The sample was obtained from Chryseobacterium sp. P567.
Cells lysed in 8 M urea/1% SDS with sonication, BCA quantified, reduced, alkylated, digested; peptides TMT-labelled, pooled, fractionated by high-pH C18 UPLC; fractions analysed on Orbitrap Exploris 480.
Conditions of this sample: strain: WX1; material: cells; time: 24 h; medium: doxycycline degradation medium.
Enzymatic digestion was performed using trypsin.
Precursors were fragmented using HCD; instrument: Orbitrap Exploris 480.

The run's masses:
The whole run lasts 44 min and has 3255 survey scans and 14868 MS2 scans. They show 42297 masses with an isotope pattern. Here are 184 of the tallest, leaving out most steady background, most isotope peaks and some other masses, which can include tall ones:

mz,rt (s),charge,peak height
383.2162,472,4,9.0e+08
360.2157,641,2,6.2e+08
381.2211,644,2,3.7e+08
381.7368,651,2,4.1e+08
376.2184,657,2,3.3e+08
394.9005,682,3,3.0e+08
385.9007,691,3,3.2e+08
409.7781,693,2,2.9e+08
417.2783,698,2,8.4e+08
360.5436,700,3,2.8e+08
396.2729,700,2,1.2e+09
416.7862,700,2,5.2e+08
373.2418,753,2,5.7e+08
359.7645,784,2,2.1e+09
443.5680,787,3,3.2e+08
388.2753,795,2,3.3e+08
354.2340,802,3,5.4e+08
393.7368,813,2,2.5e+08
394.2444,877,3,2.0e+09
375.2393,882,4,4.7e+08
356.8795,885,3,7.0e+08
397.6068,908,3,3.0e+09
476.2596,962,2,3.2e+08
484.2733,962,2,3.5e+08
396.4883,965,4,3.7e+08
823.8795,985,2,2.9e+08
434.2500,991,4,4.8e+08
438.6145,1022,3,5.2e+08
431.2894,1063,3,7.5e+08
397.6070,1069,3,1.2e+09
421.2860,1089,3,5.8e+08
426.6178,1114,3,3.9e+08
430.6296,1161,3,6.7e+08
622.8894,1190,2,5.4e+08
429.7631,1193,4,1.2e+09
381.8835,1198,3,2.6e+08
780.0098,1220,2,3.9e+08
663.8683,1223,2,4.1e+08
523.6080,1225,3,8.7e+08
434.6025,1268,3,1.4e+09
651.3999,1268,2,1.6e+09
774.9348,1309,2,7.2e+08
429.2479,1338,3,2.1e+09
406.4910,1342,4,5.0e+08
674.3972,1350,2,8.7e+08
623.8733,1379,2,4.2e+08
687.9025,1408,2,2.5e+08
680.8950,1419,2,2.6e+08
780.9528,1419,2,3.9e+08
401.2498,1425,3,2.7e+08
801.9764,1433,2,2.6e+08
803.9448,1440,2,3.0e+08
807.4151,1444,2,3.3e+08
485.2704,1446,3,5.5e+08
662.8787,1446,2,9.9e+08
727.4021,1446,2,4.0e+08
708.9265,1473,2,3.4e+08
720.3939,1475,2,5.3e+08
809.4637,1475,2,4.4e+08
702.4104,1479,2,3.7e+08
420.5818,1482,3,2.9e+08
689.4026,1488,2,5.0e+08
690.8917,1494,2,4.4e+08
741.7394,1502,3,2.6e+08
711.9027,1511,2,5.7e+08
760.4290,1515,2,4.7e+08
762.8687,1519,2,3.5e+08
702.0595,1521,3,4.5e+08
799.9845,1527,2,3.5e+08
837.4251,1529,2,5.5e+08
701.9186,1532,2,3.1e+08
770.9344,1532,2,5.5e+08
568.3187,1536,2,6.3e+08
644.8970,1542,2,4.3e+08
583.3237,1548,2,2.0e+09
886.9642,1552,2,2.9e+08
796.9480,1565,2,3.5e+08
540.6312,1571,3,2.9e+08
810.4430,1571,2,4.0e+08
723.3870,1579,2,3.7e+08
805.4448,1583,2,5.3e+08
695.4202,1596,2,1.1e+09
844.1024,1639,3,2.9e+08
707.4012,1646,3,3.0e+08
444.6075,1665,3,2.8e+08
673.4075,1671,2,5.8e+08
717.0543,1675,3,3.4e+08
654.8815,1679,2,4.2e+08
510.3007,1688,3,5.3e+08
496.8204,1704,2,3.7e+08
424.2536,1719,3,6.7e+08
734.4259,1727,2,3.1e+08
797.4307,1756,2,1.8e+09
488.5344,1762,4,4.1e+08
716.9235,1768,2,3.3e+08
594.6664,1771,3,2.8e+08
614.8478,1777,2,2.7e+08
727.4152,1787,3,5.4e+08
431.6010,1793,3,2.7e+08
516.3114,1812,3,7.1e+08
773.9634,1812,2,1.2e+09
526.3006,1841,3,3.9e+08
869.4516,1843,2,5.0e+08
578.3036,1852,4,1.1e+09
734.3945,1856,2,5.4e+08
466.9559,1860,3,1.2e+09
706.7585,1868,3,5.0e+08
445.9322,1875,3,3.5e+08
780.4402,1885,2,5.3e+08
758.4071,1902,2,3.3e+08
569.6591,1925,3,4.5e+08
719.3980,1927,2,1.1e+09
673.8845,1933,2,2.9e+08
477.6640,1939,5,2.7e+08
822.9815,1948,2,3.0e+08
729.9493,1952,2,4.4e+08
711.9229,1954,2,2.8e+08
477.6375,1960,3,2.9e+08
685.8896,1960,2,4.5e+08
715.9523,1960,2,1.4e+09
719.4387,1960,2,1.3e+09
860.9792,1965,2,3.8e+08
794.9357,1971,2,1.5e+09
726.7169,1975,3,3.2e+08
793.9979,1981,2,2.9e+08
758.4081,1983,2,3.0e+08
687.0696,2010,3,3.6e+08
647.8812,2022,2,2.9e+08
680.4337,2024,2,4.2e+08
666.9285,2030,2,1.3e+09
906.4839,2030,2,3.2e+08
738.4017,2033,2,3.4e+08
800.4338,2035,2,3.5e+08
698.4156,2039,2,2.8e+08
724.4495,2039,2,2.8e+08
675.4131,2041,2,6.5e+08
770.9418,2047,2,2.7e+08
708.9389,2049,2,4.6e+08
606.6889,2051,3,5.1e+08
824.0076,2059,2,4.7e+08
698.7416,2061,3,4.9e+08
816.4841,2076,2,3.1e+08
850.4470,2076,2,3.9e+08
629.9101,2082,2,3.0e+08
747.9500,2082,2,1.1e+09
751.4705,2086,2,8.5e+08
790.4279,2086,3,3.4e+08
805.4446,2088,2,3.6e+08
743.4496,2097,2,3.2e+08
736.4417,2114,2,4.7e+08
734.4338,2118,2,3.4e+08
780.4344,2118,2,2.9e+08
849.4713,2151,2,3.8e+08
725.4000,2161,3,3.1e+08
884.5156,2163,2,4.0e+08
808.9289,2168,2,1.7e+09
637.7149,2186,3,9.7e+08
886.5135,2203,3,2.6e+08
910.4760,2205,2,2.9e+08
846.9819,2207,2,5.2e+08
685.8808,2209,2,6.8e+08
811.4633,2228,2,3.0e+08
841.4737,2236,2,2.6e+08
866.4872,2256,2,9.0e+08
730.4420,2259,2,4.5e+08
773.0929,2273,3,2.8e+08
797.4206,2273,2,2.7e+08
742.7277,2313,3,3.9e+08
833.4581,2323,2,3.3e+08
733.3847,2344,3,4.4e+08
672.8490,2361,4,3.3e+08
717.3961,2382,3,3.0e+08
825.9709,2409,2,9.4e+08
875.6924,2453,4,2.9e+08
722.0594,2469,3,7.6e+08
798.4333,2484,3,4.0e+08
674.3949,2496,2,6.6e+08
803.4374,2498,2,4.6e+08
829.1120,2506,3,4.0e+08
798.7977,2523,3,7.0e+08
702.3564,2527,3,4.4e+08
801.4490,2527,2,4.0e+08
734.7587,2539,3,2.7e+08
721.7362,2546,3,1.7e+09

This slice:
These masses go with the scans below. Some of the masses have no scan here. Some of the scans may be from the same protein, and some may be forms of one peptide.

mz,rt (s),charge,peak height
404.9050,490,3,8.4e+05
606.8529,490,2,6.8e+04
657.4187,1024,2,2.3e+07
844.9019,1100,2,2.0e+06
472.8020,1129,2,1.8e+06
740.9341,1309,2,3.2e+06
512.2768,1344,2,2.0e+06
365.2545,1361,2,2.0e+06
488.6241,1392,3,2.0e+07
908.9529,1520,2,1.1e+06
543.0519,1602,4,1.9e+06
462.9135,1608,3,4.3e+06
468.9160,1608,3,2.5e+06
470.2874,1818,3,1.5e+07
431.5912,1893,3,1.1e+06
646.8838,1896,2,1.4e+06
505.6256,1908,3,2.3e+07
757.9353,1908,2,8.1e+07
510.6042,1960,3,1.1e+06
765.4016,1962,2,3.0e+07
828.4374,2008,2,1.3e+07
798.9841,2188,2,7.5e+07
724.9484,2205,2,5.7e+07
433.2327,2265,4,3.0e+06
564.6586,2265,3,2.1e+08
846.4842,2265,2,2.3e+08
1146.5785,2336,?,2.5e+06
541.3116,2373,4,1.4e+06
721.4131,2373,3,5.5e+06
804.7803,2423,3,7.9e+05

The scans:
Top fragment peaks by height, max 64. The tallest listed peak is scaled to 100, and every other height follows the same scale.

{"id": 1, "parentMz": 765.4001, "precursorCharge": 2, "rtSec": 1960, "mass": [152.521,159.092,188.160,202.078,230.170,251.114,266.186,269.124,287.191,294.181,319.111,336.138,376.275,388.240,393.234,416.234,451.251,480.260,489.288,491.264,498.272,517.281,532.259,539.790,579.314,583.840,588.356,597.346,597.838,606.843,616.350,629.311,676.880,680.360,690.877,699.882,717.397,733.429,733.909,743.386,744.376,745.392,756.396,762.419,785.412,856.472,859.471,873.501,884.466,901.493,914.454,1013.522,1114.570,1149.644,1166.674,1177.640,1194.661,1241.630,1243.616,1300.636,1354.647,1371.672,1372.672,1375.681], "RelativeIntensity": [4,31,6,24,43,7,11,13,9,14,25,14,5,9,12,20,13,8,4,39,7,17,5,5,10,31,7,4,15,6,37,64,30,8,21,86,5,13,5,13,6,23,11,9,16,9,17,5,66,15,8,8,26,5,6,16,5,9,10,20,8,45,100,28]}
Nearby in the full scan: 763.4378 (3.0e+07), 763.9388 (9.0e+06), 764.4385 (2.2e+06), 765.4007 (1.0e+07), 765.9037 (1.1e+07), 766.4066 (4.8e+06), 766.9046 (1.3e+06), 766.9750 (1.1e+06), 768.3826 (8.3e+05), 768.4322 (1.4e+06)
Top candidate: [+229.1629]-GETVERPPVWM
Confidence: near certain
From: Uroporphyrinogen decarboxylase (hemE, A0A0N0ZW07, Chryseobacterium indologenes)
Assignments:
  884.47 b6-NH3
  629.31 y5
  230.17 cleaved tag
  491.26 b7-NH3(2+)
  616.35 b4
  159.09 W immonium
  1114.57 y9
  745.39 b5
  690.88 b10(2+)
  416.23 b2
  517.28 b3
  785.41 y6
  1177.64 b9-NH3
  597.84 b9(2+)
  901.49 b6
  294.18 PPV internal
  336.14 y2
  451.25 b6(2+)
  756.40 p-H2O(2+)
  1243.62 y10
  388.24 a2
  287.19 b1
  1013.52 y8
  480.26 ERPP internal
  914.45 y7
  588.36 a4
  1166.67 a9
  532.26 y4
  539.79 b8-NH3(2+)
  1194.66 b9
  873.50 a6
  717.40 a5
  489.29 a3

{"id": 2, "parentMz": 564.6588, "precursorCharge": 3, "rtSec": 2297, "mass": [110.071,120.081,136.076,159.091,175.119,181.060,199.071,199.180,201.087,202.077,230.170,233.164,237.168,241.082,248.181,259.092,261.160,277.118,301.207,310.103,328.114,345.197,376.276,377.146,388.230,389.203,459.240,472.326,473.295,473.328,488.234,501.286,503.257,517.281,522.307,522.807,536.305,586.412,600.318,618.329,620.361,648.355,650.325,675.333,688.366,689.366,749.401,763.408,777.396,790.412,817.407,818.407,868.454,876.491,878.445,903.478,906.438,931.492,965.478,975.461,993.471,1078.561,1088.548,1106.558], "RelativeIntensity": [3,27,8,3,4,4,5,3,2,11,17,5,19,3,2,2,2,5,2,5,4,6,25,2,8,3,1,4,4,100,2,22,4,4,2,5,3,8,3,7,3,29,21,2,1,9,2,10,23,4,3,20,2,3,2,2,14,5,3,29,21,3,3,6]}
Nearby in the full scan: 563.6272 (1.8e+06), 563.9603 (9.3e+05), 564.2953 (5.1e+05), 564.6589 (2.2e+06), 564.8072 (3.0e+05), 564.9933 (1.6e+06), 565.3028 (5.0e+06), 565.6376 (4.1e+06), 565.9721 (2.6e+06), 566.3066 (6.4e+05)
Top candidate: [+229.1629]-DGVFEESLLPK[+229.1629]
Confidence: near certain
From: Cytochrome c (EU348_18240, A0A411DRL5, Chryseobacterium indologenes)
Assignments:
  473.33 y2
  975.46 b7-H2O
  648.36 b4
  120.08 F immonium
  376.28 y1
  777.40 b5
  501.29 b3
  993.47 b7
  237.17 y2(2+)
  230.17 cleaved tag
  906.44 b6
  586.41 y3
  1106.56 b8
  345.20 b1
  522.81 y7(2+)
  277.12 FE internal
  473.30 a3
  1078.56 a8
  965.48 a7
  241.08 EE-H2O internal
  1088.55 b8-H2O
  620.36 a4
  259.09 EE internal
  749.40 a5
  878.45 a6

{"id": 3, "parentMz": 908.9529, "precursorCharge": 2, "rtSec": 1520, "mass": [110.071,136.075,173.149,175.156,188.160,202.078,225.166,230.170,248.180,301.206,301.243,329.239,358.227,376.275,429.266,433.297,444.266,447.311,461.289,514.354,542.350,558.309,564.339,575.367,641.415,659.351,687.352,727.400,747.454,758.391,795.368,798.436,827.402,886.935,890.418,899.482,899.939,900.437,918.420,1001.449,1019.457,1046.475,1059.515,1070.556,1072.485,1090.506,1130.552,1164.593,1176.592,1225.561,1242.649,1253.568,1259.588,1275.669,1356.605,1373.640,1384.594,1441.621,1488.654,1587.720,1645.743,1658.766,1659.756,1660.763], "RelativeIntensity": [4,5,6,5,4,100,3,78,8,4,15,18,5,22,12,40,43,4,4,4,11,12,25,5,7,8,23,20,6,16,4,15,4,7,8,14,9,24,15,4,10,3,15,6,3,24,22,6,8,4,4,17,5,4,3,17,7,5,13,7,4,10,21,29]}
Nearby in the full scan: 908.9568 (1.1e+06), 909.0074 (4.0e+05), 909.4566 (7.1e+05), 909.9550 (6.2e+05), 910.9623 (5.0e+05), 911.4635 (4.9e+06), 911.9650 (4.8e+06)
Top candidate: [+229.1629]-VDNEAC[+57.0215]TAYMGK[+229.1629]
Confidence: near certain
From: 6-phosphogluconate dehydrogenase, decarboxylating (gndA, A0A411DHH8, Chryseobacterium indologenes)
Assignments:
  230.17 cleaved tag
  444.27 b2
  433.30 y2
  564.34 y3
  1090.51 b8
  900.44 p-NH3(2+)
  687.35 b4
  1130.55 y8
  376.28 y1
  727.40 y4
  329.24 b1
  1253.57 b9
  1373.64 y10
  758.39 b5
  798.44 y5
  301.24 a1
  918.42 b6
  1059.52 y7
  899.48 y6
  1488.65 y11
  558.31 b3
  1019.46 b7
  899.94 p-H2O(2+)
  890.42 a6
  1384.59 b10
  1259.59 y9
  136.08 Y immonium
  1441.62 b11
  1001.45 b7-H2O
  1356.61 y10-NH3
  1072.49 b8-H2O

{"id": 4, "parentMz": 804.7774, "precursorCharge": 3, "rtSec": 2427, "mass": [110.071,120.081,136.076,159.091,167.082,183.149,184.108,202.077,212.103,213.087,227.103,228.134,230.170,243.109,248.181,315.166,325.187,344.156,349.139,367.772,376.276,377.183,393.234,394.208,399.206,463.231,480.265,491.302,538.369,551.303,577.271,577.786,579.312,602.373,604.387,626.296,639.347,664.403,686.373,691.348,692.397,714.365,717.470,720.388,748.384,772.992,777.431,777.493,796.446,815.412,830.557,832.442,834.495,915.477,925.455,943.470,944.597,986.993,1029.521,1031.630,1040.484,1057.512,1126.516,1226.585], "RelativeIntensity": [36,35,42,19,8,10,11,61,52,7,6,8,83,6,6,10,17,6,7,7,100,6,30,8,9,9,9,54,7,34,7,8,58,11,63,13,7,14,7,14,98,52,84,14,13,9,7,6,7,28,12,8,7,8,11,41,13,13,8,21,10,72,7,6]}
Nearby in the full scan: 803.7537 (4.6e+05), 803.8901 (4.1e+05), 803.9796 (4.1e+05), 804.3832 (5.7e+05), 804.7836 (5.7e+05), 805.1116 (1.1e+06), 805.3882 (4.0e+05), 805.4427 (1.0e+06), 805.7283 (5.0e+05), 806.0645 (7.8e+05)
Top candidate: [+229.1629]-YSAYTQNPNLSNILLDK[+229.1629]
Confidence: near certain
From: 6-phosphogluconate dehydrogenase, decarboxylating (gndA, A0A411DHH8, Chryseobacterium indologenes)
Assignments:
  376.28 y1
  717.47 y4
  230.17 cleaved tag
  1057.51 b7
  604.39 y3
  491.30 y2
  212.10 NP internal
  714.37 b4
  136.08 Y immonium
  943.47 b6
  551.30 b3
  393.23 b1
  815.41 b5
  1031.63 y7
  325.19 PNL internal
  944.60 y6
  830.56 y5
  184.11 NP-CO internal
  925.46 b6-H2O
  1040.48 b7-NH3
  315.17 NLS internal
  480.27 b2
  228.13 NL internal
  915.48 a6
  1029.52 a7
  686.37 a4
  639.35 PNLSNI internal
  243.11 QN internal
  344.16 TQN internal

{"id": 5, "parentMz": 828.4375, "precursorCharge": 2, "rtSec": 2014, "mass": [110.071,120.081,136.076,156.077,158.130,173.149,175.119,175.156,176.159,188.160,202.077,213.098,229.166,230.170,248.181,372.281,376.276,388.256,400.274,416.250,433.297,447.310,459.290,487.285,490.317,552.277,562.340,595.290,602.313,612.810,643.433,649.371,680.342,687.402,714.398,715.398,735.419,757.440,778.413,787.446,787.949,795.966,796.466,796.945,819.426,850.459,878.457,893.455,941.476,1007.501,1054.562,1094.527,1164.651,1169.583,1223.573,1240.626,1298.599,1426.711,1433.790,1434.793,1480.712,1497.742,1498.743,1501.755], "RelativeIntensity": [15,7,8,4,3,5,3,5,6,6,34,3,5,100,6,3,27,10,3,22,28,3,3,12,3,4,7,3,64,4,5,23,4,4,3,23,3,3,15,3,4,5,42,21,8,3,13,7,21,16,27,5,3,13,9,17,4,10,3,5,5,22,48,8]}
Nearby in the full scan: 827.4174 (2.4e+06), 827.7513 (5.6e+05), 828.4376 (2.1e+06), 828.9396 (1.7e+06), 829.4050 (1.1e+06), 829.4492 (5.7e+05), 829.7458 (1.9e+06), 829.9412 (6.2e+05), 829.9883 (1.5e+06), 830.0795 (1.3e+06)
Top candidate: [+229.1629]-WADLYESEGK[+229.1629]
Confidence: near certain
From: Metallophosphoesterase (EG352_22585, A0AAD1DXT7, Chryseobacterium indologenes)
Assignments:
  230.17 cleaved tag
  602.31 b3
  433.30 y2
  376.28 y1
  1054.56 y7
  715.40 b4
  649.37 y4
  416.25 b1
  941.48 y6
  1240.63 y9
  1007.50 b6
  778.41 y5
  1169.58 y8
  878.46 b5
  487.29 b2
  388.26 a1
  1223.57 b8
  819.43 p-H2O(2+)
  136.08 Y immonium
  562.34 y3
  1094.53 b7
  687.40 a4
  459.29 a2
  850.46 a5

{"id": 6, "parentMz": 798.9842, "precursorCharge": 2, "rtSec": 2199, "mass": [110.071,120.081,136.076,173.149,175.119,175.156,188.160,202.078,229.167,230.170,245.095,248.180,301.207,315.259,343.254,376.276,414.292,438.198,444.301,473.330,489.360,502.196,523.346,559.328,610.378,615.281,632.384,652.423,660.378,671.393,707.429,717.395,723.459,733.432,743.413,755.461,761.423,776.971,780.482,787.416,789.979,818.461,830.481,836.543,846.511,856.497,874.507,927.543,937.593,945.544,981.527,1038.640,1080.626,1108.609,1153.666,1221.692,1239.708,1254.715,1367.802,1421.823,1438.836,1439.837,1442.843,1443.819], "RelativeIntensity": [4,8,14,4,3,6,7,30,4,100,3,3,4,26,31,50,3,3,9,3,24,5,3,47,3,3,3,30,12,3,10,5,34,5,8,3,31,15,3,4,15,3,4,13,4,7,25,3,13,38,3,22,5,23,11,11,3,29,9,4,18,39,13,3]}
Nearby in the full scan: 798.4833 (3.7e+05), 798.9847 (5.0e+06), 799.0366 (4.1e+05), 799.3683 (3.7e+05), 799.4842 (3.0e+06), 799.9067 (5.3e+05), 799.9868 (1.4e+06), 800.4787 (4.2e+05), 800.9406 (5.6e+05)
Top candidate: [+229.1629]-ITDTTIAYLK[+229.1629]
Confidence: near certain
From: Uroporphyrinogen decarboxylase (hemE, A0A0N0ZW07, Chryseobacterium indologenes)
Assignments:
  230.17 cleaved tag
  376.28 y1
  559.33 b3
  945.54 b7
  723.46 y4
  343.25 b1
  761.42 b5
  652.42 y3
  1254.72 y9
  315.26 a1
  874.51 b6
  489.36 y2
  1108.61 b8
  1038.64 y7
  789.98 p-H2O(2+)
  136.08 Y immonium
  937.59 y6
  836.54 y5
  660.38 b4
  1221.69 b9
  1153.67 y8
  444.30 b2
  743.41 b5-H2O
  856.50 b6-H2O
  733.43 a5
  846.51 a6
  632.38 a4
  927.54 b7-H2O

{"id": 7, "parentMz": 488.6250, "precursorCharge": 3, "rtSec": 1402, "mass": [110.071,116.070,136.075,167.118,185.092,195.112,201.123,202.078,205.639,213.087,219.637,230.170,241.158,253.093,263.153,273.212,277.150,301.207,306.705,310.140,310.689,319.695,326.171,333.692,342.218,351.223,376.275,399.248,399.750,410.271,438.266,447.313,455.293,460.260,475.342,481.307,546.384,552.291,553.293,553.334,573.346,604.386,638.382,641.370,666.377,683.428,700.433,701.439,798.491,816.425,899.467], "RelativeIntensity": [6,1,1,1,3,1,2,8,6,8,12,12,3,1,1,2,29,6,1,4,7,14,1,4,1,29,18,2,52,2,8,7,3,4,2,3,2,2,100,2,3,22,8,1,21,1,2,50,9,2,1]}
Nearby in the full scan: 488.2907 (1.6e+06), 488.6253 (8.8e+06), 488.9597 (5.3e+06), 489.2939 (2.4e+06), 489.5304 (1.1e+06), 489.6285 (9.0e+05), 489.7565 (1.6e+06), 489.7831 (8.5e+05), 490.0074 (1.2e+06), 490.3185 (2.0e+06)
Top candidate: [+229.1629]-AHDIPPDLK[+229.1629]
Confidence: near certain
From: Probable potassium transport system protein Kup (kup, A0A411DJY2, Chryseobacterium indologenes)
Assignments:
  553.29 b3
  399.75 y5(2+)
  701.44 y4
  277.15 b3(2+)
  351.22 y4(2+)
  604.39 y3
  666.38 b4
  376.28 y1
  219.64 b2(2+)
  230.17 cleaved tag
  798.49 y5
  438.27 b2
  213.09 PD internal
  638.38 a4
  301.21 b1
  110.07 H immonium
  310.14 PPD internal
  333.69 b4(2+)
  185.09 PD-CO internal
  273.21 a1
  410.27 a2
  195.11 PP internal
  167.12 PP-CO internal
  326.17 DIP internal
  253.09 HD internal
  342.22 y4-H2O(2+)
  683.43 y4-H2O

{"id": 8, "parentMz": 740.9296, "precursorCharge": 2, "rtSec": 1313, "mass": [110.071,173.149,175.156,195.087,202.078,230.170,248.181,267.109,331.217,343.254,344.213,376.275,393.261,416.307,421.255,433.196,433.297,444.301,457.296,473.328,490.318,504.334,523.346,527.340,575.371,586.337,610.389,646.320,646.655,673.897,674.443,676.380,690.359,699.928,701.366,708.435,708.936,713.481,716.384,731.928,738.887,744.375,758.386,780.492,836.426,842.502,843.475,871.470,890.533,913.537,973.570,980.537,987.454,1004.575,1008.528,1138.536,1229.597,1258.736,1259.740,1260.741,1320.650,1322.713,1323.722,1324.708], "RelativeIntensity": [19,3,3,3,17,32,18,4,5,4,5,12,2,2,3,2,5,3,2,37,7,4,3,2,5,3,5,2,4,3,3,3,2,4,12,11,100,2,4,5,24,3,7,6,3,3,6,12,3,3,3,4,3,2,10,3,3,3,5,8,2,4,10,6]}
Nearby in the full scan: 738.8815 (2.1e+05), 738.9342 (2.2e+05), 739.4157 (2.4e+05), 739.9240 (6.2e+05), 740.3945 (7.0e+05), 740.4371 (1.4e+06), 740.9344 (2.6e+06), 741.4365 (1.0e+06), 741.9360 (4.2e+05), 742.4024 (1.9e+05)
Top candidate: [+229.1629]-NLEDGIHPK[+229.1629]
Confidence: near certain
From: TonB-dependent receptor (EU348_06015, A0A411DK81, Chryseobacterium indologenes)
Assignments:
  473.33 y2
  230.17 cleaved tag
  110.07 H immonium
  701.37 b4
  376.28 y1
  871.47 b6
  1008.53 b7
  758.39 b5
  843.48 a6
  780.49 y5
  344.21 b1
  731.93 p-H2O(2+)
  610.39 y3
  980.54 a7
  586.34 b3
  457.30 b2

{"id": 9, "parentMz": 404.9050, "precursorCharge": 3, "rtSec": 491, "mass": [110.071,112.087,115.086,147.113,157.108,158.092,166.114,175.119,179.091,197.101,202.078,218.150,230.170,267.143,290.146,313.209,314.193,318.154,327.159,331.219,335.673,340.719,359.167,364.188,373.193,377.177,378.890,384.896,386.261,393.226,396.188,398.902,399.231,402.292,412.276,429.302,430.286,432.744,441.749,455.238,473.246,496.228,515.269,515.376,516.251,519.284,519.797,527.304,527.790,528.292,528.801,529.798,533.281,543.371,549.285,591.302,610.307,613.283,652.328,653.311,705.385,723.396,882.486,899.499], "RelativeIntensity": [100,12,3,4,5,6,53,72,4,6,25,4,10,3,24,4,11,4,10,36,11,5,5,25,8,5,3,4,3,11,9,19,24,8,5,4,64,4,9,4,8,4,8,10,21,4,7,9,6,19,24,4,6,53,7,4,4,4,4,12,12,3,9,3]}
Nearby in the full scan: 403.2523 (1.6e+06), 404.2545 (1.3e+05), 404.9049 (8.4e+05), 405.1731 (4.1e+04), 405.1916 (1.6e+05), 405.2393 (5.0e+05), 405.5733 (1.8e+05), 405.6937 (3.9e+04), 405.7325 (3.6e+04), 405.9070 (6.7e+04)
Top candidate: [+229.1629]-TVIHSDRR
Confidence: near certain
From: Ribonuclease R (rnr, A0A411DS81, Chryseobacterium indologenes)
Assignments:
  110.07 H immonium
  175.12 y1
  430.29 b2
  166.11 y2(2+)
  543.37 b3
  331.22 b1
  399.23 p-NH3(3+)
  516.25 y4-NH3
  398.90 p-H2O(3+)
  112.09 R-NH3 immonium
  653.31 y5-NH3
  335.67 y5(2+)
  314.19 y2-NH3
  327.16 y5-NH3(2+)
  515.38 a3
  230.17 cleaved tag
  882.49 b6
  441.75 b6(2+)
  402.29 a2
  515.27 y4-H2O
  519.80 b7(2+)
  158.09 y1-NH3
  533.28 y4
  340.72 b4(2+)
  157.11 y1-H2O
  359.17 SDR internal
  412.28 b2-H2O
  652.33 y5-H2O
  496.23 HSDR internal
  313.21 y2-H2O
  432.74 b6-H2O(2+)
  267.14 y4(2+)

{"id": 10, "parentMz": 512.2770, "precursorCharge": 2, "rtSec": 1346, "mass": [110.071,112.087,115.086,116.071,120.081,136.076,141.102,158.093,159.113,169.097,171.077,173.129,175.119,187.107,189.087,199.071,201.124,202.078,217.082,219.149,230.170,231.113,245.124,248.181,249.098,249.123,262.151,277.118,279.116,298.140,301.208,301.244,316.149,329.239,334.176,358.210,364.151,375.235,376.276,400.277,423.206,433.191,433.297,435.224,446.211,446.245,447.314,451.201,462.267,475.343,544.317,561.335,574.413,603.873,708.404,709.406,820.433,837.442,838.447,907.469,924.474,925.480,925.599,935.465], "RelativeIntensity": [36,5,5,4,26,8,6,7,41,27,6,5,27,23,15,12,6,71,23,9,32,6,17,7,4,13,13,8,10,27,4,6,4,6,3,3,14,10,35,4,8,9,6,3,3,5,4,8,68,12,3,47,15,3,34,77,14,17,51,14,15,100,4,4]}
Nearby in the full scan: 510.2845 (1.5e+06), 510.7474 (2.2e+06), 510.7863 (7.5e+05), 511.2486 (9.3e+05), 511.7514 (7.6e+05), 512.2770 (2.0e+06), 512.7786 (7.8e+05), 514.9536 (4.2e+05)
Top candidate: VSEFVSLSR
Confidence: near certain
From: Ribonuclease R (rnr, A0A411DS81, Chryseobacterium indologenes)
Assignments:
  462.27 y4
  561.34 y5
  159.11 a2
  708.40 y6
  175.12 y1
  169.10 b2-H2O
  298.14 b3-H2O
  120.08 F immonium
  187.11 b2
  837.44 y7
  245.12 y2-NH3
  924.47 y8
  364.15 SEF internal
  262.15 y2
  375.24 y3
  158.09 y1-NH3
  112.09 R-NH3 immonium
  316.15 b3
  334.18 FVS internal
  358.21 y3-NH3

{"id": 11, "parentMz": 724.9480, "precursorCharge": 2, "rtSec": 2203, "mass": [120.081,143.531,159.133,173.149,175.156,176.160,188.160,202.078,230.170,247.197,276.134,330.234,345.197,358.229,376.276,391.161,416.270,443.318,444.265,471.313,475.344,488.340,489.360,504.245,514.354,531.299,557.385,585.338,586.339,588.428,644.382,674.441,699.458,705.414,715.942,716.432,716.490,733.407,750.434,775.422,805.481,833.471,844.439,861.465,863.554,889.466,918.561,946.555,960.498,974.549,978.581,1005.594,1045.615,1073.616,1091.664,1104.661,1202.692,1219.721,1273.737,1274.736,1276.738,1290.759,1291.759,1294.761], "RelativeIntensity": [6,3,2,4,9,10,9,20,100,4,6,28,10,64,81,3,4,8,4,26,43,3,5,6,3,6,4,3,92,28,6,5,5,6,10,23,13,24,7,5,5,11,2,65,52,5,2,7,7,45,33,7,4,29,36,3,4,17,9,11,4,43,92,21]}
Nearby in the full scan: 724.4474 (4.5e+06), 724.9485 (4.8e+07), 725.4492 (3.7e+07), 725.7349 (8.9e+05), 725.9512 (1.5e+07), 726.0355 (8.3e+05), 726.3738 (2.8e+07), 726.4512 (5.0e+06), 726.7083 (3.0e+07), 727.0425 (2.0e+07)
Top candidate: [+229.1629]-QLDFQIVK[+229.1629]
Confidence: near certain
From: Ribonuclease R (rnr, A0A411DS81, Chryseobacterium indologenes)
Assignments:
  230.17 cleaved tag
  586.34 b3
  376.28 y1
  861.47 b5
  358.23 b1
  863.55 y5
  974.55 b6
  475.34 y2
  1091.66 y7
  978.58 y6
  1073.62 b7
  330.23 a1
  588.43 y3
  471.31 b2
  733.41 b4
  716.43 p-NH3(2+)
  716.49 y4
  833.47 a5
  715.94 p-H2O(2+)
  443.32 a2
  946.56 a6
  504.25 LDFQ internal
  705.41 a4
  276.13 FQ internal
  120.08 F immonium
  699.46 y4-NH3
  391.16 DFQ internal
  844.44 b5-NH3

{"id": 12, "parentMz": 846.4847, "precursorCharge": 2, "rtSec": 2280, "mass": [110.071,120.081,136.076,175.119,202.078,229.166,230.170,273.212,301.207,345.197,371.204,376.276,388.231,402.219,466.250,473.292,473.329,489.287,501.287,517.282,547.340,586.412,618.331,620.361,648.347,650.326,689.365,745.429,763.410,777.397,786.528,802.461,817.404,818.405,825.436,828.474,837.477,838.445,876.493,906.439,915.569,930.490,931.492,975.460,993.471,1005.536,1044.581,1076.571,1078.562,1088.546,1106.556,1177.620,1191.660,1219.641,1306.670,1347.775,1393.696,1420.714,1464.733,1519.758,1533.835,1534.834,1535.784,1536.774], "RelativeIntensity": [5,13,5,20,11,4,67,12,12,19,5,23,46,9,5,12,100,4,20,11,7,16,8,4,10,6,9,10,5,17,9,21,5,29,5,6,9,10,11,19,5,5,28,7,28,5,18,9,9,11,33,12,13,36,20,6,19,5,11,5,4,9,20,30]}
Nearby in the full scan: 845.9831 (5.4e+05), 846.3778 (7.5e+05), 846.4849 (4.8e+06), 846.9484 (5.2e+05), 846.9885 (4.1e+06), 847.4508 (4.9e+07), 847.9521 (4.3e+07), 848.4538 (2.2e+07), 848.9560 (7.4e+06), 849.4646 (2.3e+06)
The same neutral mass as scan 2, at another charge and at about the same time. Shared peaks include scan 2's b3, b5, b6, b7, b8, y1, y2 and y3.
Top candidate: [+229.1629]-DGVFEESLLPK[+229.1629]
Confidence: near certain
From: Cytochrome c (EU348_18240, A0A411DRL5, Chryseobacterium indologenes)
Assignments:
  473.33 y2
  230.17 cleaved tag
  1219.64 b9
  1106.56 b8
  993.47 b7
  376.28 y1
  501.29 b3
  906.44 b6
  345.20 b1
  777.40 b5
  586.41 y3
  120.08 F immonium
  473.29 a3
  1088.55 b8-H2O
  786.53 y5
  402.22 b2
  837.48 p-H2O(2+)
  1078.56 a8
  975.46 b7-H2O
  1347.78 y10
  915.57 y6

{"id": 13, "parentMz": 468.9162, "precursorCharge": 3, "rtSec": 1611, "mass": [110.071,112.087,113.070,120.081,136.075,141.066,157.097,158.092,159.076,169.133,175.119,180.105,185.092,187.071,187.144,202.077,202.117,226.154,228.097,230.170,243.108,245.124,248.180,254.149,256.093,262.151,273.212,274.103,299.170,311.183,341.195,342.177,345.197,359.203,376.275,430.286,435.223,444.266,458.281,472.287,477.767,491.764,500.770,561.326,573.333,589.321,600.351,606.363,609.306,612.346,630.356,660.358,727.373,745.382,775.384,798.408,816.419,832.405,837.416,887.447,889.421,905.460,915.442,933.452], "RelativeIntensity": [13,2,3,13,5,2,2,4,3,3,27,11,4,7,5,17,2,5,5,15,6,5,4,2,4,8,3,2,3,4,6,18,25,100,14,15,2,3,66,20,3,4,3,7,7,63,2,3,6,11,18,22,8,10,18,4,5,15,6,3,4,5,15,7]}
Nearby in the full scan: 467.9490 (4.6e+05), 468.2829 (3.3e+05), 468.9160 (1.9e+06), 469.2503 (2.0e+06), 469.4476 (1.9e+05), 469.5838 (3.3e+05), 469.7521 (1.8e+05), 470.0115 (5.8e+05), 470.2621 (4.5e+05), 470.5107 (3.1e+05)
Top candidate: [+229.1629]-DLMADGTIPSR
Confidence: near certain
From: Probable potassium transport system protein Kup (kup, A0A411DJY2, Chryseobacterium indologenes)
Assignments:
  359.20 y3
  458.28 b2
  589.32 b3
  175.12 y1
  345.20 b1
  660.36 b4
  472.29 y4
  775.38 b5
  630.36 y6
  342.18 y3-NH3
  230.17 cleaved tag
  915.44 b7-H2O
  832.41 b6
  430.29 a2
  180.11 y3(2+)
  612.35 y6-H2O
  745.38 y7
  727.37 y7-H2O
  262.15 y2
  561.33 a3
  187.07 AD internal
  933.45 b7
  573.33 y5
  341.20 y3-H2O
  905.46 a7
  816.42 y8
  245.12 y2-NH3
  256.09 DGT-H2O internal
  798.41 y8-H2O
  158.09 y1-NH3
  185.09 PS internal
  159.08 GT internal
  141.07 GT-H2O internal
  274.10 DGT internal
  157.10 PS-CO internal
  112.09 R-NH3 immonium

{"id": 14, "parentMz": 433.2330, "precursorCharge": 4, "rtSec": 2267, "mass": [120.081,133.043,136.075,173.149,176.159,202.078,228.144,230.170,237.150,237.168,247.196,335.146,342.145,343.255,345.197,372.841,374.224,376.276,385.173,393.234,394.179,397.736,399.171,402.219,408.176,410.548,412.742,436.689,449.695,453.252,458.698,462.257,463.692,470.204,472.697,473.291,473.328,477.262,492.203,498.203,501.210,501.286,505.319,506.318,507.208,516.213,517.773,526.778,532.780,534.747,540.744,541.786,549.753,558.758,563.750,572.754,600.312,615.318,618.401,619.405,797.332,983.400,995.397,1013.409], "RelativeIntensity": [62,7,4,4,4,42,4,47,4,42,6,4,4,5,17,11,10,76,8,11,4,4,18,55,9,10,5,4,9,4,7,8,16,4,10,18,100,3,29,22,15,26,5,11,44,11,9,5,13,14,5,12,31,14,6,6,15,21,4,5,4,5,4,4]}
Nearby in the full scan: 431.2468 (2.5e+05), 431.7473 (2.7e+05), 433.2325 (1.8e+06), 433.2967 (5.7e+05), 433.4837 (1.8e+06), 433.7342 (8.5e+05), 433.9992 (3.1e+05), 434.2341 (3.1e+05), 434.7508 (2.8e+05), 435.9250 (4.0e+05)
Top candidate: unknown

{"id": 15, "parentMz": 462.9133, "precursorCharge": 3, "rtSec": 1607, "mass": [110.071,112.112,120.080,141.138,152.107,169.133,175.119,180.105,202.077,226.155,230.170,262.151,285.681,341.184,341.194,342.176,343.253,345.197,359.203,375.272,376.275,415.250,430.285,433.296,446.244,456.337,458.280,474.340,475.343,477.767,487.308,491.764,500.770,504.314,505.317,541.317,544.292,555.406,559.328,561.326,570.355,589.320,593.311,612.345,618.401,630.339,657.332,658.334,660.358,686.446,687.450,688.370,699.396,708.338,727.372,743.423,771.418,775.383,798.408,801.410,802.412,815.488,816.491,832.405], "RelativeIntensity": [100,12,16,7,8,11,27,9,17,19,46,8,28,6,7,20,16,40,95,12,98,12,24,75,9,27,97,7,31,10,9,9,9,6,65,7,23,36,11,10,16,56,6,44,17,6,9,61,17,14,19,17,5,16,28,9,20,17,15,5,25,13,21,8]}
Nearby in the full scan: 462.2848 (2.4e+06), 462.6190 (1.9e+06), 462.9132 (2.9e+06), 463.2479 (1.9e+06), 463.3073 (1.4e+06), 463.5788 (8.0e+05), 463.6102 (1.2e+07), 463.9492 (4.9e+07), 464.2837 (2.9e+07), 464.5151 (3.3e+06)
Against scan 13, this peptide measures about 18.01 Da lighter. Recurring here: scan 13's b3, b4, b5, b6, y1, y2, y3 and y3(2+). Shifted by that mass: scan 13's y6 to 612.35, y7 to 727.37, y8 to 798.41.
Top candidate: [+229.1629]-DLMADGT[-18.0106]IPSR
Confidence: very likely
From: Probable potassium transport system protein Kup (kup, A0A411DJY2, Chryseobacterium indologenes)
Assignments:
  458.28 b2
  359.20 y3
  589.32 b3
  230.17 cleaved tag
  612.35 y6
  345.20 b1
  727.37 y7
  175.12 y1
  430.29 a2
  342.18 y3-NH3
  775.38 b5
  660.36 b4
  798.41 y8
  561.33 a3
  180.11 y3(2+)
  832.41 b6
  262.15 y2
  341.19 y3-H2O

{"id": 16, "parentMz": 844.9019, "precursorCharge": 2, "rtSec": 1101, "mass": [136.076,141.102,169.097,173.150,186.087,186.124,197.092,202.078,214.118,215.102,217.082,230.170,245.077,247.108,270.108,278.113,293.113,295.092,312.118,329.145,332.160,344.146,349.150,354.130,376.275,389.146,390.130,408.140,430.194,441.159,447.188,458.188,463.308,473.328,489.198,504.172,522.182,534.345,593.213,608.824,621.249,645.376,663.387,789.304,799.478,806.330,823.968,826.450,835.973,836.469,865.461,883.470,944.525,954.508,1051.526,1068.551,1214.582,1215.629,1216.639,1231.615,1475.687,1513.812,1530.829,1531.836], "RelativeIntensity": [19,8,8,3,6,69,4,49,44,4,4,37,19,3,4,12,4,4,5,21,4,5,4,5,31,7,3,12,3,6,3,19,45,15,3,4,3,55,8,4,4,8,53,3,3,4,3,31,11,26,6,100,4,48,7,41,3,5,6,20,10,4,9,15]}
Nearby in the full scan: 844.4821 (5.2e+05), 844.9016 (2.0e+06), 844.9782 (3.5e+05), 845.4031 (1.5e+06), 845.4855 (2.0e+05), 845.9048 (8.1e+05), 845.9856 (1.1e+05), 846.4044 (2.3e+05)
Top candidate: NVDEYNAGYEASK[+229.1629]
Confidence: near certain
From: Cytochrome c (EU348_18240, A0A411DRL5, Chryseobacterium indologenes)
Assignments:
  883.47 y6
  186.12 a2
  534.35 y3
  663.39 y4
  954.51 y7
  463.31 y2
  214.12 b2
  1068.55 y8
  230.17 cleaved tag
  826.45 y5
  376.28 y1
  329.15 b3
  1231.62 y9
  245.08 DE internal
  136.08 Y immonium
  458.19 b4
  278.11 YN internal
  408.14 DEY internal
  1475.69 y11
  645.38 y4-H2O
  1051.53 y8-NH3
  186.09 NA internal
  865.46 y6-H2O
  441.16 b4-NH3
  312.12 b3-NH3
  344.15 VDE internal
  806.33 b7
  217.08 DE-CO internal
  293.11 EY internal
  349.15 YNA internal
  215.10 VD internal
  197.09 b2-NH3
  621.25 b5
  430.19 a4
  522.18 DEYN internal
  1214.58 y9-NH3
  789.30 b7-NH3
  390.13 DEY-H2O internal

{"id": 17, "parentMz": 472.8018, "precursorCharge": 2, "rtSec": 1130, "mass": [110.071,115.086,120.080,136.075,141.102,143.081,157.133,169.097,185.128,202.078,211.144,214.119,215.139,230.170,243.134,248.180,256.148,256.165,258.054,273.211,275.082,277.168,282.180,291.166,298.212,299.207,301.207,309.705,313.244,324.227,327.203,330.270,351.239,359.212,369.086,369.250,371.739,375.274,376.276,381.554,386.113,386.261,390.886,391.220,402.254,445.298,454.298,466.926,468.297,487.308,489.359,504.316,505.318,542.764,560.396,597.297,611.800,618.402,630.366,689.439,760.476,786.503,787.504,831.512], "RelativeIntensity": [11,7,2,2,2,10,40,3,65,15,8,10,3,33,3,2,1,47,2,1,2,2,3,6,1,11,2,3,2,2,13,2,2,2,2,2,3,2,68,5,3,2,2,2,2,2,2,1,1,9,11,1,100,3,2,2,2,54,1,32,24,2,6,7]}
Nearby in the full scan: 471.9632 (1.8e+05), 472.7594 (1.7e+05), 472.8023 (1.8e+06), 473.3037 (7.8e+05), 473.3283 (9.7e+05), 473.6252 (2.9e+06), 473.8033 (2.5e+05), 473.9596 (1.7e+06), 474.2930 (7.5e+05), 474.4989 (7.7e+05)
Top candidate: LAAAIEK[+229.1629]
Confidence: likely
Alternative assignments: LAAALEK[+229.1629], long shot
I/L variants: identical fragment masses.
From: a variant or close relative of ABC transporter ATP-binding protein (EU348_08695, A0A411DLM9, Chryseobacterium indologenes)
Assignments for the first candidate:
  505.32 y2
  376.28 y1
  185.13 b2
  618.40 y3
  256.17 b3
  157.13 a2
  230.17 cleaved tag
  689.44 y4
  760.48 y5
  327.20 b4
  299.21 a4
  214.12 AAA internal
  143.08 AA internal
  487.31 y2-H2O
  115.09 AA-CO internal
  831.51 y6
  215.14 IE-CO internal
  243.13 IE internal
  371.74 y5-H2O(2+)

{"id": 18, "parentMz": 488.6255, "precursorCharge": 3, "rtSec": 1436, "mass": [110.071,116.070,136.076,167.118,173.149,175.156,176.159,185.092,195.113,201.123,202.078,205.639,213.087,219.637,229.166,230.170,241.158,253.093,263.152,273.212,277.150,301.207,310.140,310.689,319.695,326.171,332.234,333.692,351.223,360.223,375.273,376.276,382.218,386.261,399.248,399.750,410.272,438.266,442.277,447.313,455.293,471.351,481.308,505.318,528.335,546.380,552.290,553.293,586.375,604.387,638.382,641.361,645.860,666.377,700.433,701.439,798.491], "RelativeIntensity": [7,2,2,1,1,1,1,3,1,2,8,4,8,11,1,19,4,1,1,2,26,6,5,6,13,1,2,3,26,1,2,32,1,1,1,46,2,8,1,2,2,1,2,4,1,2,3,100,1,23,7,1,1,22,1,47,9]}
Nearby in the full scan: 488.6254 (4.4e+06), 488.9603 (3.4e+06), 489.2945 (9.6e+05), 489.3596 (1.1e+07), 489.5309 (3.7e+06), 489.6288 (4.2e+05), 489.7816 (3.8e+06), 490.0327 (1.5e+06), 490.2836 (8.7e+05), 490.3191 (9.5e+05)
Same precursor as scan 7. The peaks in common include scan 7's b4, b4(2+), y1, y3, y4, y4(2+), y5 and y5(2+).
Top candidate: [+229.1629]-AHDIPPDLK[+229.1629]
Confidence: near certain
From: Probable potassium transport system protein Kup (kup, A0A411DJY2, Chryseobacterium indologenes)
Assignments:
  553.29 b3
  701.44 y4
  399.75 y5(2+)
  376.28 y1
  277.15 b3(2+)
  351.22 y4(2+)
  604.39 y3
  666.38 b4
  230.17 cleaved tag
  219.64 b2(2+)
  798.49 y5
  438.27 b2
  213.09 PD internal
  110.07 H immonium
  638.38 a4
  301.21 b1
  310.14 PPD internal
  333.69 b4(2+)
  185.09 PD-CO internal
  273.21 a1
  410.27 a2
  253.09 HD internal
  195.11 PP internal
  326.17 DIP internal
  471.35 y2-H2O
  167.12 PP-CO internal
  586.38 y3-H2O
  382.22 b5(2+)

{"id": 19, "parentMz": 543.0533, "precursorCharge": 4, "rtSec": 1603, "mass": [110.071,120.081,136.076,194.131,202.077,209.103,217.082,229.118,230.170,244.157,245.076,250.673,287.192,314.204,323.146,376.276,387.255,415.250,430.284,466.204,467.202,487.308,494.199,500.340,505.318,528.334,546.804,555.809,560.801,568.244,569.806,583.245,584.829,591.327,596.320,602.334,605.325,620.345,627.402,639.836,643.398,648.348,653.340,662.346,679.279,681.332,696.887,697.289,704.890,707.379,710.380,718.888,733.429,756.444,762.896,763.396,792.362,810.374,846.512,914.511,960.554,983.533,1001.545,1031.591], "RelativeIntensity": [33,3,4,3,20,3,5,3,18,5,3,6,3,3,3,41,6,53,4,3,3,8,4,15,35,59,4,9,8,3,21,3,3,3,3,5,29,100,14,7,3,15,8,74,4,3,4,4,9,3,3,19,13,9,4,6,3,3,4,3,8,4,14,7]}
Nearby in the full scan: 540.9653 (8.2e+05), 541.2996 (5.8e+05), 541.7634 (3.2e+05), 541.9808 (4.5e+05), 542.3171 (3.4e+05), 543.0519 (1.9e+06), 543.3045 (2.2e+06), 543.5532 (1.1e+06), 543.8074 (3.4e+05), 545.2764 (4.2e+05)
Top candidate: [+229.1629]-GQIVETGSHANLIDEK[+229.1629]
Confidence: near certain
From: ABC transporter ATP-binding protein (EU348_08695, A0A411DLM9, Chryseobacterium indologenes)
Assignments:
  620.35 y3
  662.35 b11(2+)
  528.33 b3
  415.25 b2
  376.28 y1
  505.32 y2
  110.07 H immonium
  605.33 b10(2+)
  569.81 b9(2+)
  718.89 b12(2+)
  230.17 cleaved tag
  648.35 y10-NH3(2+)
  500.34 a3
  1001.55 b8
  627.40 b4
  733.43 y4
  756.44 b5
  487.31 y2-H2O
  653.34 b11-H2O(2+)
  560.80 b9-H2O(2+)
  960.55 y6
  1031.59 y7
  387.26 a2
  763.40 y12-H2O(2+) iso1
  244.16 y2-H2O(2+)
  217.08 DE-CO internal
  602.33 y3-H2O
  846.51 y5
  983.53 b8-H2O
  762.90 y12-H2O(2+)
  914.51 b7
  209.10 HA internal
  584.83 y8(2+)
  229.12 VE internal
  710.38 b12-NH3(2+)
  287.19 b1
  707.38 y11(2+)
  323.15 HAN internal
  245.08 DE internal
  596.32 b10-H2O(2+)

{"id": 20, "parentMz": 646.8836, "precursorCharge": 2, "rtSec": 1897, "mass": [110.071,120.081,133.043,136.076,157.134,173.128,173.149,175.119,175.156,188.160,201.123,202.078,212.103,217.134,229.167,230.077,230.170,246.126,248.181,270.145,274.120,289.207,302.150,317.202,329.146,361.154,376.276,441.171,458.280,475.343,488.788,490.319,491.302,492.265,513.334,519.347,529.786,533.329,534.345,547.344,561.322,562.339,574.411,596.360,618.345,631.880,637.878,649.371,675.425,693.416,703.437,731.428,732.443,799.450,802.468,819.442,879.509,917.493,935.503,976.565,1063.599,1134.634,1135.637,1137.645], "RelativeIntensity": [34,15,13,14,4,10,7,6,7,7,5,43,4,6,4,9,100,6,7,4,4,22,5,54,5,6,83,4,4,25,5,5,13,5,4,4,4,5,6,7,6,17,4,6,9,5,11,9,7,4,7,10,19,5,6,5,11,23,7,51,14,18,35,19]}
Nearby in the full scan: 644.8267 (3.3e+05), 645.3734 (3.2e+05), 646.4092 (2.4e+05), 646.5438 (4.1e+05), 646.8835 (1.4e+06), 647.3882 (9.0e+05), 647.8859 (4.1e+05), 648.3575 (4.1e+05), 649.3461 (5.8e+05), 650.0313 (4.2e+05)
Top candidate: [+229.1629]-SPFGLADK[+229.1629]
Confidence: near certain
From: Uncharacterized protein (EG352_05880, A0AAD0YU23, Chryseobacterium indologenes)
Assignments:
  230.17 cleaved tag
  376.28 y1
  317.20 b1
  976.57 y7
  917.49 b7
  289.21 a1
  732.44 y5
  562.34 y3
  120.08 F immonium
  491.30 y2
  637.88 p-H2O(2+)
  879.51 y6
  731.43 b5
  618.35 b4
  675.43 y4
  703.44 a5
  561.32 b3
  802.47 b6
  488.79 y7(2+)
  302.15 PFG internal
  533.33 a3

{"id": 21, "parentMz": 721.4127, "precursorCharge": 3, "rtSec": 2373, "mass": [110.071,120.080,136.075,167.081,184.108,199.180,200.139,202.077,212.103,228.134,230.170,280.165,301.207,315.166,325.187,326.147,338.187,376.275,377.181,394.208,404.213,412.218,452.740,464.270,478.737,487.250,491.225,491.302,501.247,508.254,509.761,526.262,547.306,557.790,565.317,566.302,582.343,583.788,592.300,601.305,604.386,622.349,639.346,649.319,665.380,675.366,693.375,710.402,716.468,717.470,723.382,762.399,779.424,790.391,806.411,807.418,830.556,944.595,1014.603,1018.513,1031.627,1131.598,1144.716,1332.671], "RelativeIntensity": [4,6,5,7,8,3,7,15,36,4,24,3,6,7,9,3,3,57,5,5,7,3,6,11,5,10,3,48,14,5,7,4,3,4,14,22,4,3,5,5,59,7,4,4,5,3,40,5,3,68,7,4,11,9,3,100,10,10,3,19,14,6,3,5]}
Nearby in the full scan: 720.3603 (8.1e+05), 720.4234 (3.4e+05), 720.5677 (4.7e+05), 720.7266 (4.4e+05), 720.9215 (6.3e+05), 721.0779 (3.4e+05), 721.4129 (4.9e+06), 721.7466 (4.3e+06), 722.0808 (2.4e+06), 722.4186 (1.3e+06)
Relative to scan 4, this peptide measures about 250.09 Da lighter. The peaks in common include scan 4's y1, y2, y3, y4, y5, y6 and y7. Moved by the same mass: scan 4's b3 to 301.21 (b1 here), b4 to 464.27 (b2 here), b5 to 565.32 (b3 here), b6 to 693.38 (b4 here), b7 to 807.42 (b5 here).
Top candidate: [+229.1629]-AYTQNPNLSNILLDK[+229.1629]
Confidence: near certain
From: 6-phosphogluconate dehydrogenase, decarboxylating (gndA, A0A411DHH8, Chryseobacterium indologenes)
Assignments:
  807.42 b5
  717.47 y4
  604.39 y3
  376.28 y1
  491.30 y2
  693.38 b4
  212.10 NP internal
  230.17 cleaved tag
  1018.51 b7
  565.32 b3
  1031.63 y7
  779.42 a5
  464.27 b2
  944.60 y6
  830.56 y5
  790.39 b5-NH3
  325.19 PNL internal
  184.11 NP-CO internal
  315.17 NLS internal
  200.14 NL-CO internal
  1131.60 b8
  301.21 b1
  1332.67 b10
  665.38 a4
  136.08 Y immonium
  639.35 PNLSNI internal
  228.13 NL internal
  526.26 PNLSN internal
  675.37 b4-H2O
  1014.60 y7-NH3
  1144.72 y8
  547.31 b3-H2O
  326.15 NPN internal
  412.22 PNLS internal

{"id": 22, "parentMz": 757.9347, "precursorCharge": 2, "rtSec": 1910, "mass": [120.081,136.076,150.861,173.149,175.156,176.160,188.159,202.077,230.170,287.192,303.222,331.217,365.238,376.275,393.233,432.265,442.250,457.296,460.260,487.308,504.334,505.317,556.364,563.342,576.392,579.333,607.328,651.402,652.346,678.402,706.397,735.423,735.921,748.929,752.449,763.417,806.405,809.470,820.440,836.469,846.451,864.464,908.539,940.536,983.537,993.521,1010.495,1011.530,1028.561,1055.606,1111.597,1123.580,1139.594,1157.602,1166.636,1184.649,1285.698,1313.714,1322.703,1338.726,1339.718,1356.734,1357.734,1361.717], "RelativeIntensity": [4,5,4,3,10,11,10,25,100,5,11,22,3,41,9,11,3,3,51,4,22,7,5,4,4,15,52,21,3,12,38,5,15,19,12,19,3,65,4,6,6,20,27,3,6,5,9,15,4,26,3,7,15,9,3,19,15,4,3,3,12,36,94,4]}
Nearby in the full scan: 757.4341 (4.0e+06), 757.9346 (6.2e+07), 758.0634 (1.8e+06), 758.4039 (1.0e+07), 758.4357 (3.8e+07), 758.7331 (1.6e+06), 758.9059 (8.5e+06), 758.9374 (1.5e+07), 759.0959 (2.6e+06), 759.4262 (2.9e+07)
Top candidate: [+229.1629]-TEFVGTFQK[+229.1629]
Confidence: near certain
From: Ribonuclease R (rnr, A0A411DS81, Chryseobacterium indologenes)
Assignments:
  230.17 cleaved tag
  809.47 y5
  607.33 b3
  460.26 b2
  376.28 y1
  706.40 b4
  908.54 y6
  1055.61 y7
  331.22 b1
  504.33 y2
  651.40 y3
  864.46 b6
  748.93 p-H2O(2+)
  1184.65 y8
  763.42 b5
  1011.53 b7
  579.33 a3
  1139.59 b8
  678.40 a4
  752.45 y4
  303.22 a1
  432.27 a2
  983.54 a7
  836.47 a6
  846.45 b6-H2O
  993.52 b7-H2O
  735.42 y4-NH3
  487.31 y2-NH3
  120.08 F immonium
  1166.64 y8-H2O
  442.25 b2-H2O
  1111.60 a8

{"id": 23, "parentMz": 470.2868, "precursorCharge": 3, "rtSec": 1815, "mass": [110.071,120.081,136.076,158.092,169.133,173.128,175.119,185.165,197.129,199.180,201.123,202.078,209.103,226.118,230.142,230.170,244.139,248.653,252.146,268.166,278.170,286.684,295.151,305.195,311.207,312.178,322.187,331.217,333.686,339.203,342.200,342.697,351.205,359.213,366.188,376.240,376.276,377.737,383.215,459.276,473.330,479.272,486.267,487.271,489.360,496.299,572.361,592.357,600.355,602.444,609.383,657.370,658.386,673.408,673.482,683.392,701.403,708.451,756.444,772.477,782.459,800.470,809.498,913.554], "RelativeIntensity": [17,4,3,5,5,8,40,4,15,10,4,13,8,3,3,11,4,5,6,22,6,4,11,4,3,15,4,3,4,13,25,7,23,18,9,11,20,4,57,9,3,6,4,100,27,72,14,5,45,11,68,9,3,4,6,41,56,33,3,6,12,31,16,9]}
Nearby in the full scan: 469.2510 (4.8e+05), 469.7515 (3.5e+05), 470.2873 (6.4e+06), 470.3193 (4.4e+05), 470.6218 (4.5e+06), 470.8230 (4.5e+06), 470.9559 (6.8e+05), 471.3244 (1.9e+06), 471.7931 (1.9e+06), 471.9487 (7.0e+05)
Top candidate: [+229.1629]-EQITVLIAHR
Confidence: near certain
From: ABC transporter ATP-binding protein (EU348_08695, A0A411DLM9, Chryseobacterium indologenes)
Assignments:
  487.27 b2
  496.30 y4
  609.38 y5
  383.22 y3
  701.40 b4
  600.36 b3
  683.39 b4-H2O
  175.12 y1
  708.45 y6
  800.47 b5
  359.21 b1
  110.07 H immonium
  809.50 y7
  312.18 y2
  572.36 a3
  782.46 b5-H2O
  295.15 y2-NH3
  230.17 cleaved tag
  366.19 y3-NH3
  913.55 b6
  459.28 a2
  209.10 AH internal
  173.13 TV-CO internal
  479.27 y4-NH3
  772.48 a5
  158.09 y1-NH3
  592.36 y5-NH3
  248.65 y4(2+)
  673.41 a4
  201.12 TV internal
  305.20 y5(2+)
  322.19 IAH internal
  331.22 a1

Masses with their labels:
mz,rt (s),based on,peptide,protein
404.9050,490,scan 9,[+229.1629]-TVIHSDRR,rnr
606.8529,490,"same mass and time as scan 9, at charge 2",[+229.1629]-TVIHSDRR,rnr
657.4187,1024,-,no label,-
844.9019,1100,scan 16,NVDEYNAGYEASK[+229.1629],Cytochrome c (A0A411DRL5)
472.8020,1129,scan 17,LAAAIEK[+229.1629] (I or L uncertain),a variant or close relative of ABC transporter ATP-binding protein (A0A411DLM9)
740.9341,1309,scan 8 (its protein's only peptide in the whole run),[+229.1629]-NLEDGIHPK[+229.1629],TonB-dependent receptor (A0A411DK81) (rests on one peptide)
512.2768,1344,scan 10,VSEFVSLSR,rnr
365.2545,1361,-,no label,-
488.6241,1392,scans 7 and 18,[+229.1629]-AHDIPPDLK[+229.1629],kup
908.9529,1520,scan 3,[+229.1629]-VDNEAC[+57.0215]TAYMGK[+229.1629],gndA
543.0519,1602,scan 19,[+229.1629]-GQIVETGSHANLIDEK[+229.1629],ABC transporter ATP-binding protein (A0A411DLM9)
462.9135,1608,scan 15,[+229.1629]-DLMADGT[-18.0106]IPSR,kup
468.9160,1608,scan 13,[+229.1629]-DLMADGTIPSR,kup
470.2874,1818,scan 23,[+229.1629]-EQITVLIAHR,ABC transporter ATP-binding protein (A0A411DLM9)
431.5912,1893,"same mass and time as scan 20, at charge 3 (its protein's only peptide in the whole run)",[+229.1629]-SPFGLADK[+229.1629],Uncharacterized protein (A0AAD0YU23) (rests on one peptide)
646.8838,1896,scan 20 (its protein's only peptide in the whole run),[+229.1629]-SPFGLADK[+229.1629],Uncharacterized protein (A0AAD0YU23) (rests on one peptide)
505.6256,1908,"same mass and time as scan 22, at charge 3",[+229.1629]-TEFVGTFQK[+229.1629],rnr
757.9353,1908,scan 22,[+229.1629]-TEFVGTFQK[+229.1629],rnr
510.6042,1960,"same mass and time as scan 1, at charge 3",[+229.1629]-GETVERPPVWM,hemE
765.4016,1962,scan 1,[+229.1629]-GETVERPPVWM,hemE
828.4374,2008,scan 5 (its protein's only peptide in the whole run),[+229.1629]-WADLYESEGK[+229.1629],Metallophosphoesterase (A0AAD1DXT7) (rests on one peptide)
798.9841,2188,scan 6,[+229.1629]-ITDTTIAYLK[+229.1629],hemE
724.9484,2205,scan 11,[+229.1629]-QLDFQIVK[+229.1629],rnr
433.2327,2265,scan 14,no label,-
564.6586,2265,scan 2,[+229.1629]-DGVFEESLLPK[+229.1629],Cytochrome c (A0A411DRL5)
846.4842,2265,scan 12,[+229.1629]-DGVFEESLLPK[+229.1629],Cytochrome c (A0A411DRL5)
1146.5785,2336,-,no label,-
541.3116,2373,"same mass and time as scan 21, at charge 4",[+229.1629]-AYTQNPNLSNILLDK[+229.1629],gndA
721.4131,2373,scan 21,[+229.1629]-AYTQNPNLSNILLDK[+229.1629],gndA
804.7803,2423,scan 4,[+229.1629]-YSAYTQNPNLSNILLDK[+229.1629],gndA

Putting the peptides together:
- Scans 1 and 6: 2 peptides of Uroporphyrinogen decarboxylase (hemE, A0A0N0ZW07, Chryseobacterium indologenes). These scans cover residues 13-23 and 182-191 of its 345 residues.
- Scans 2, 12 and 16: 2 peptides of Cytochrome c (EU348_18240, A0A411DRL5, Chryseobacterium indologenes). These scans cover residues 83-106 of its 229 residues.
- Scans 3, 4 and 21: 3 peptides of 6-phosphogluconate dehydrogenase, decarboxylating (gndA, A0A411DHH8, Chryseobacterium indologenes). These scans cover residues 164-175 and 376-392 of its 472 residues.
- Scans 7, 13, 15 and 18: 2 peptides of Probable potassium transport system protein Kup (kup, A0A411DJY2, Chryseobacterium indologenes). These scans cover residues 565-575 and 583-591 of its 664 residues.
- Scans 9, 10, 11 and 22: 4 peptides of Ribonuclease R (rnr, A0A411DS81, Chryseobacterium indologenes). These scans cover residues 150-158, 375-382, 466-474 and 676-683 of its 683 residues.
- Scans 17, 19 and 23: 3 peptides of ABC transporter ATP-binding protein (EU348_08695, A0A411DLM9, Chryseobacterium indologenes) or of its close relatives.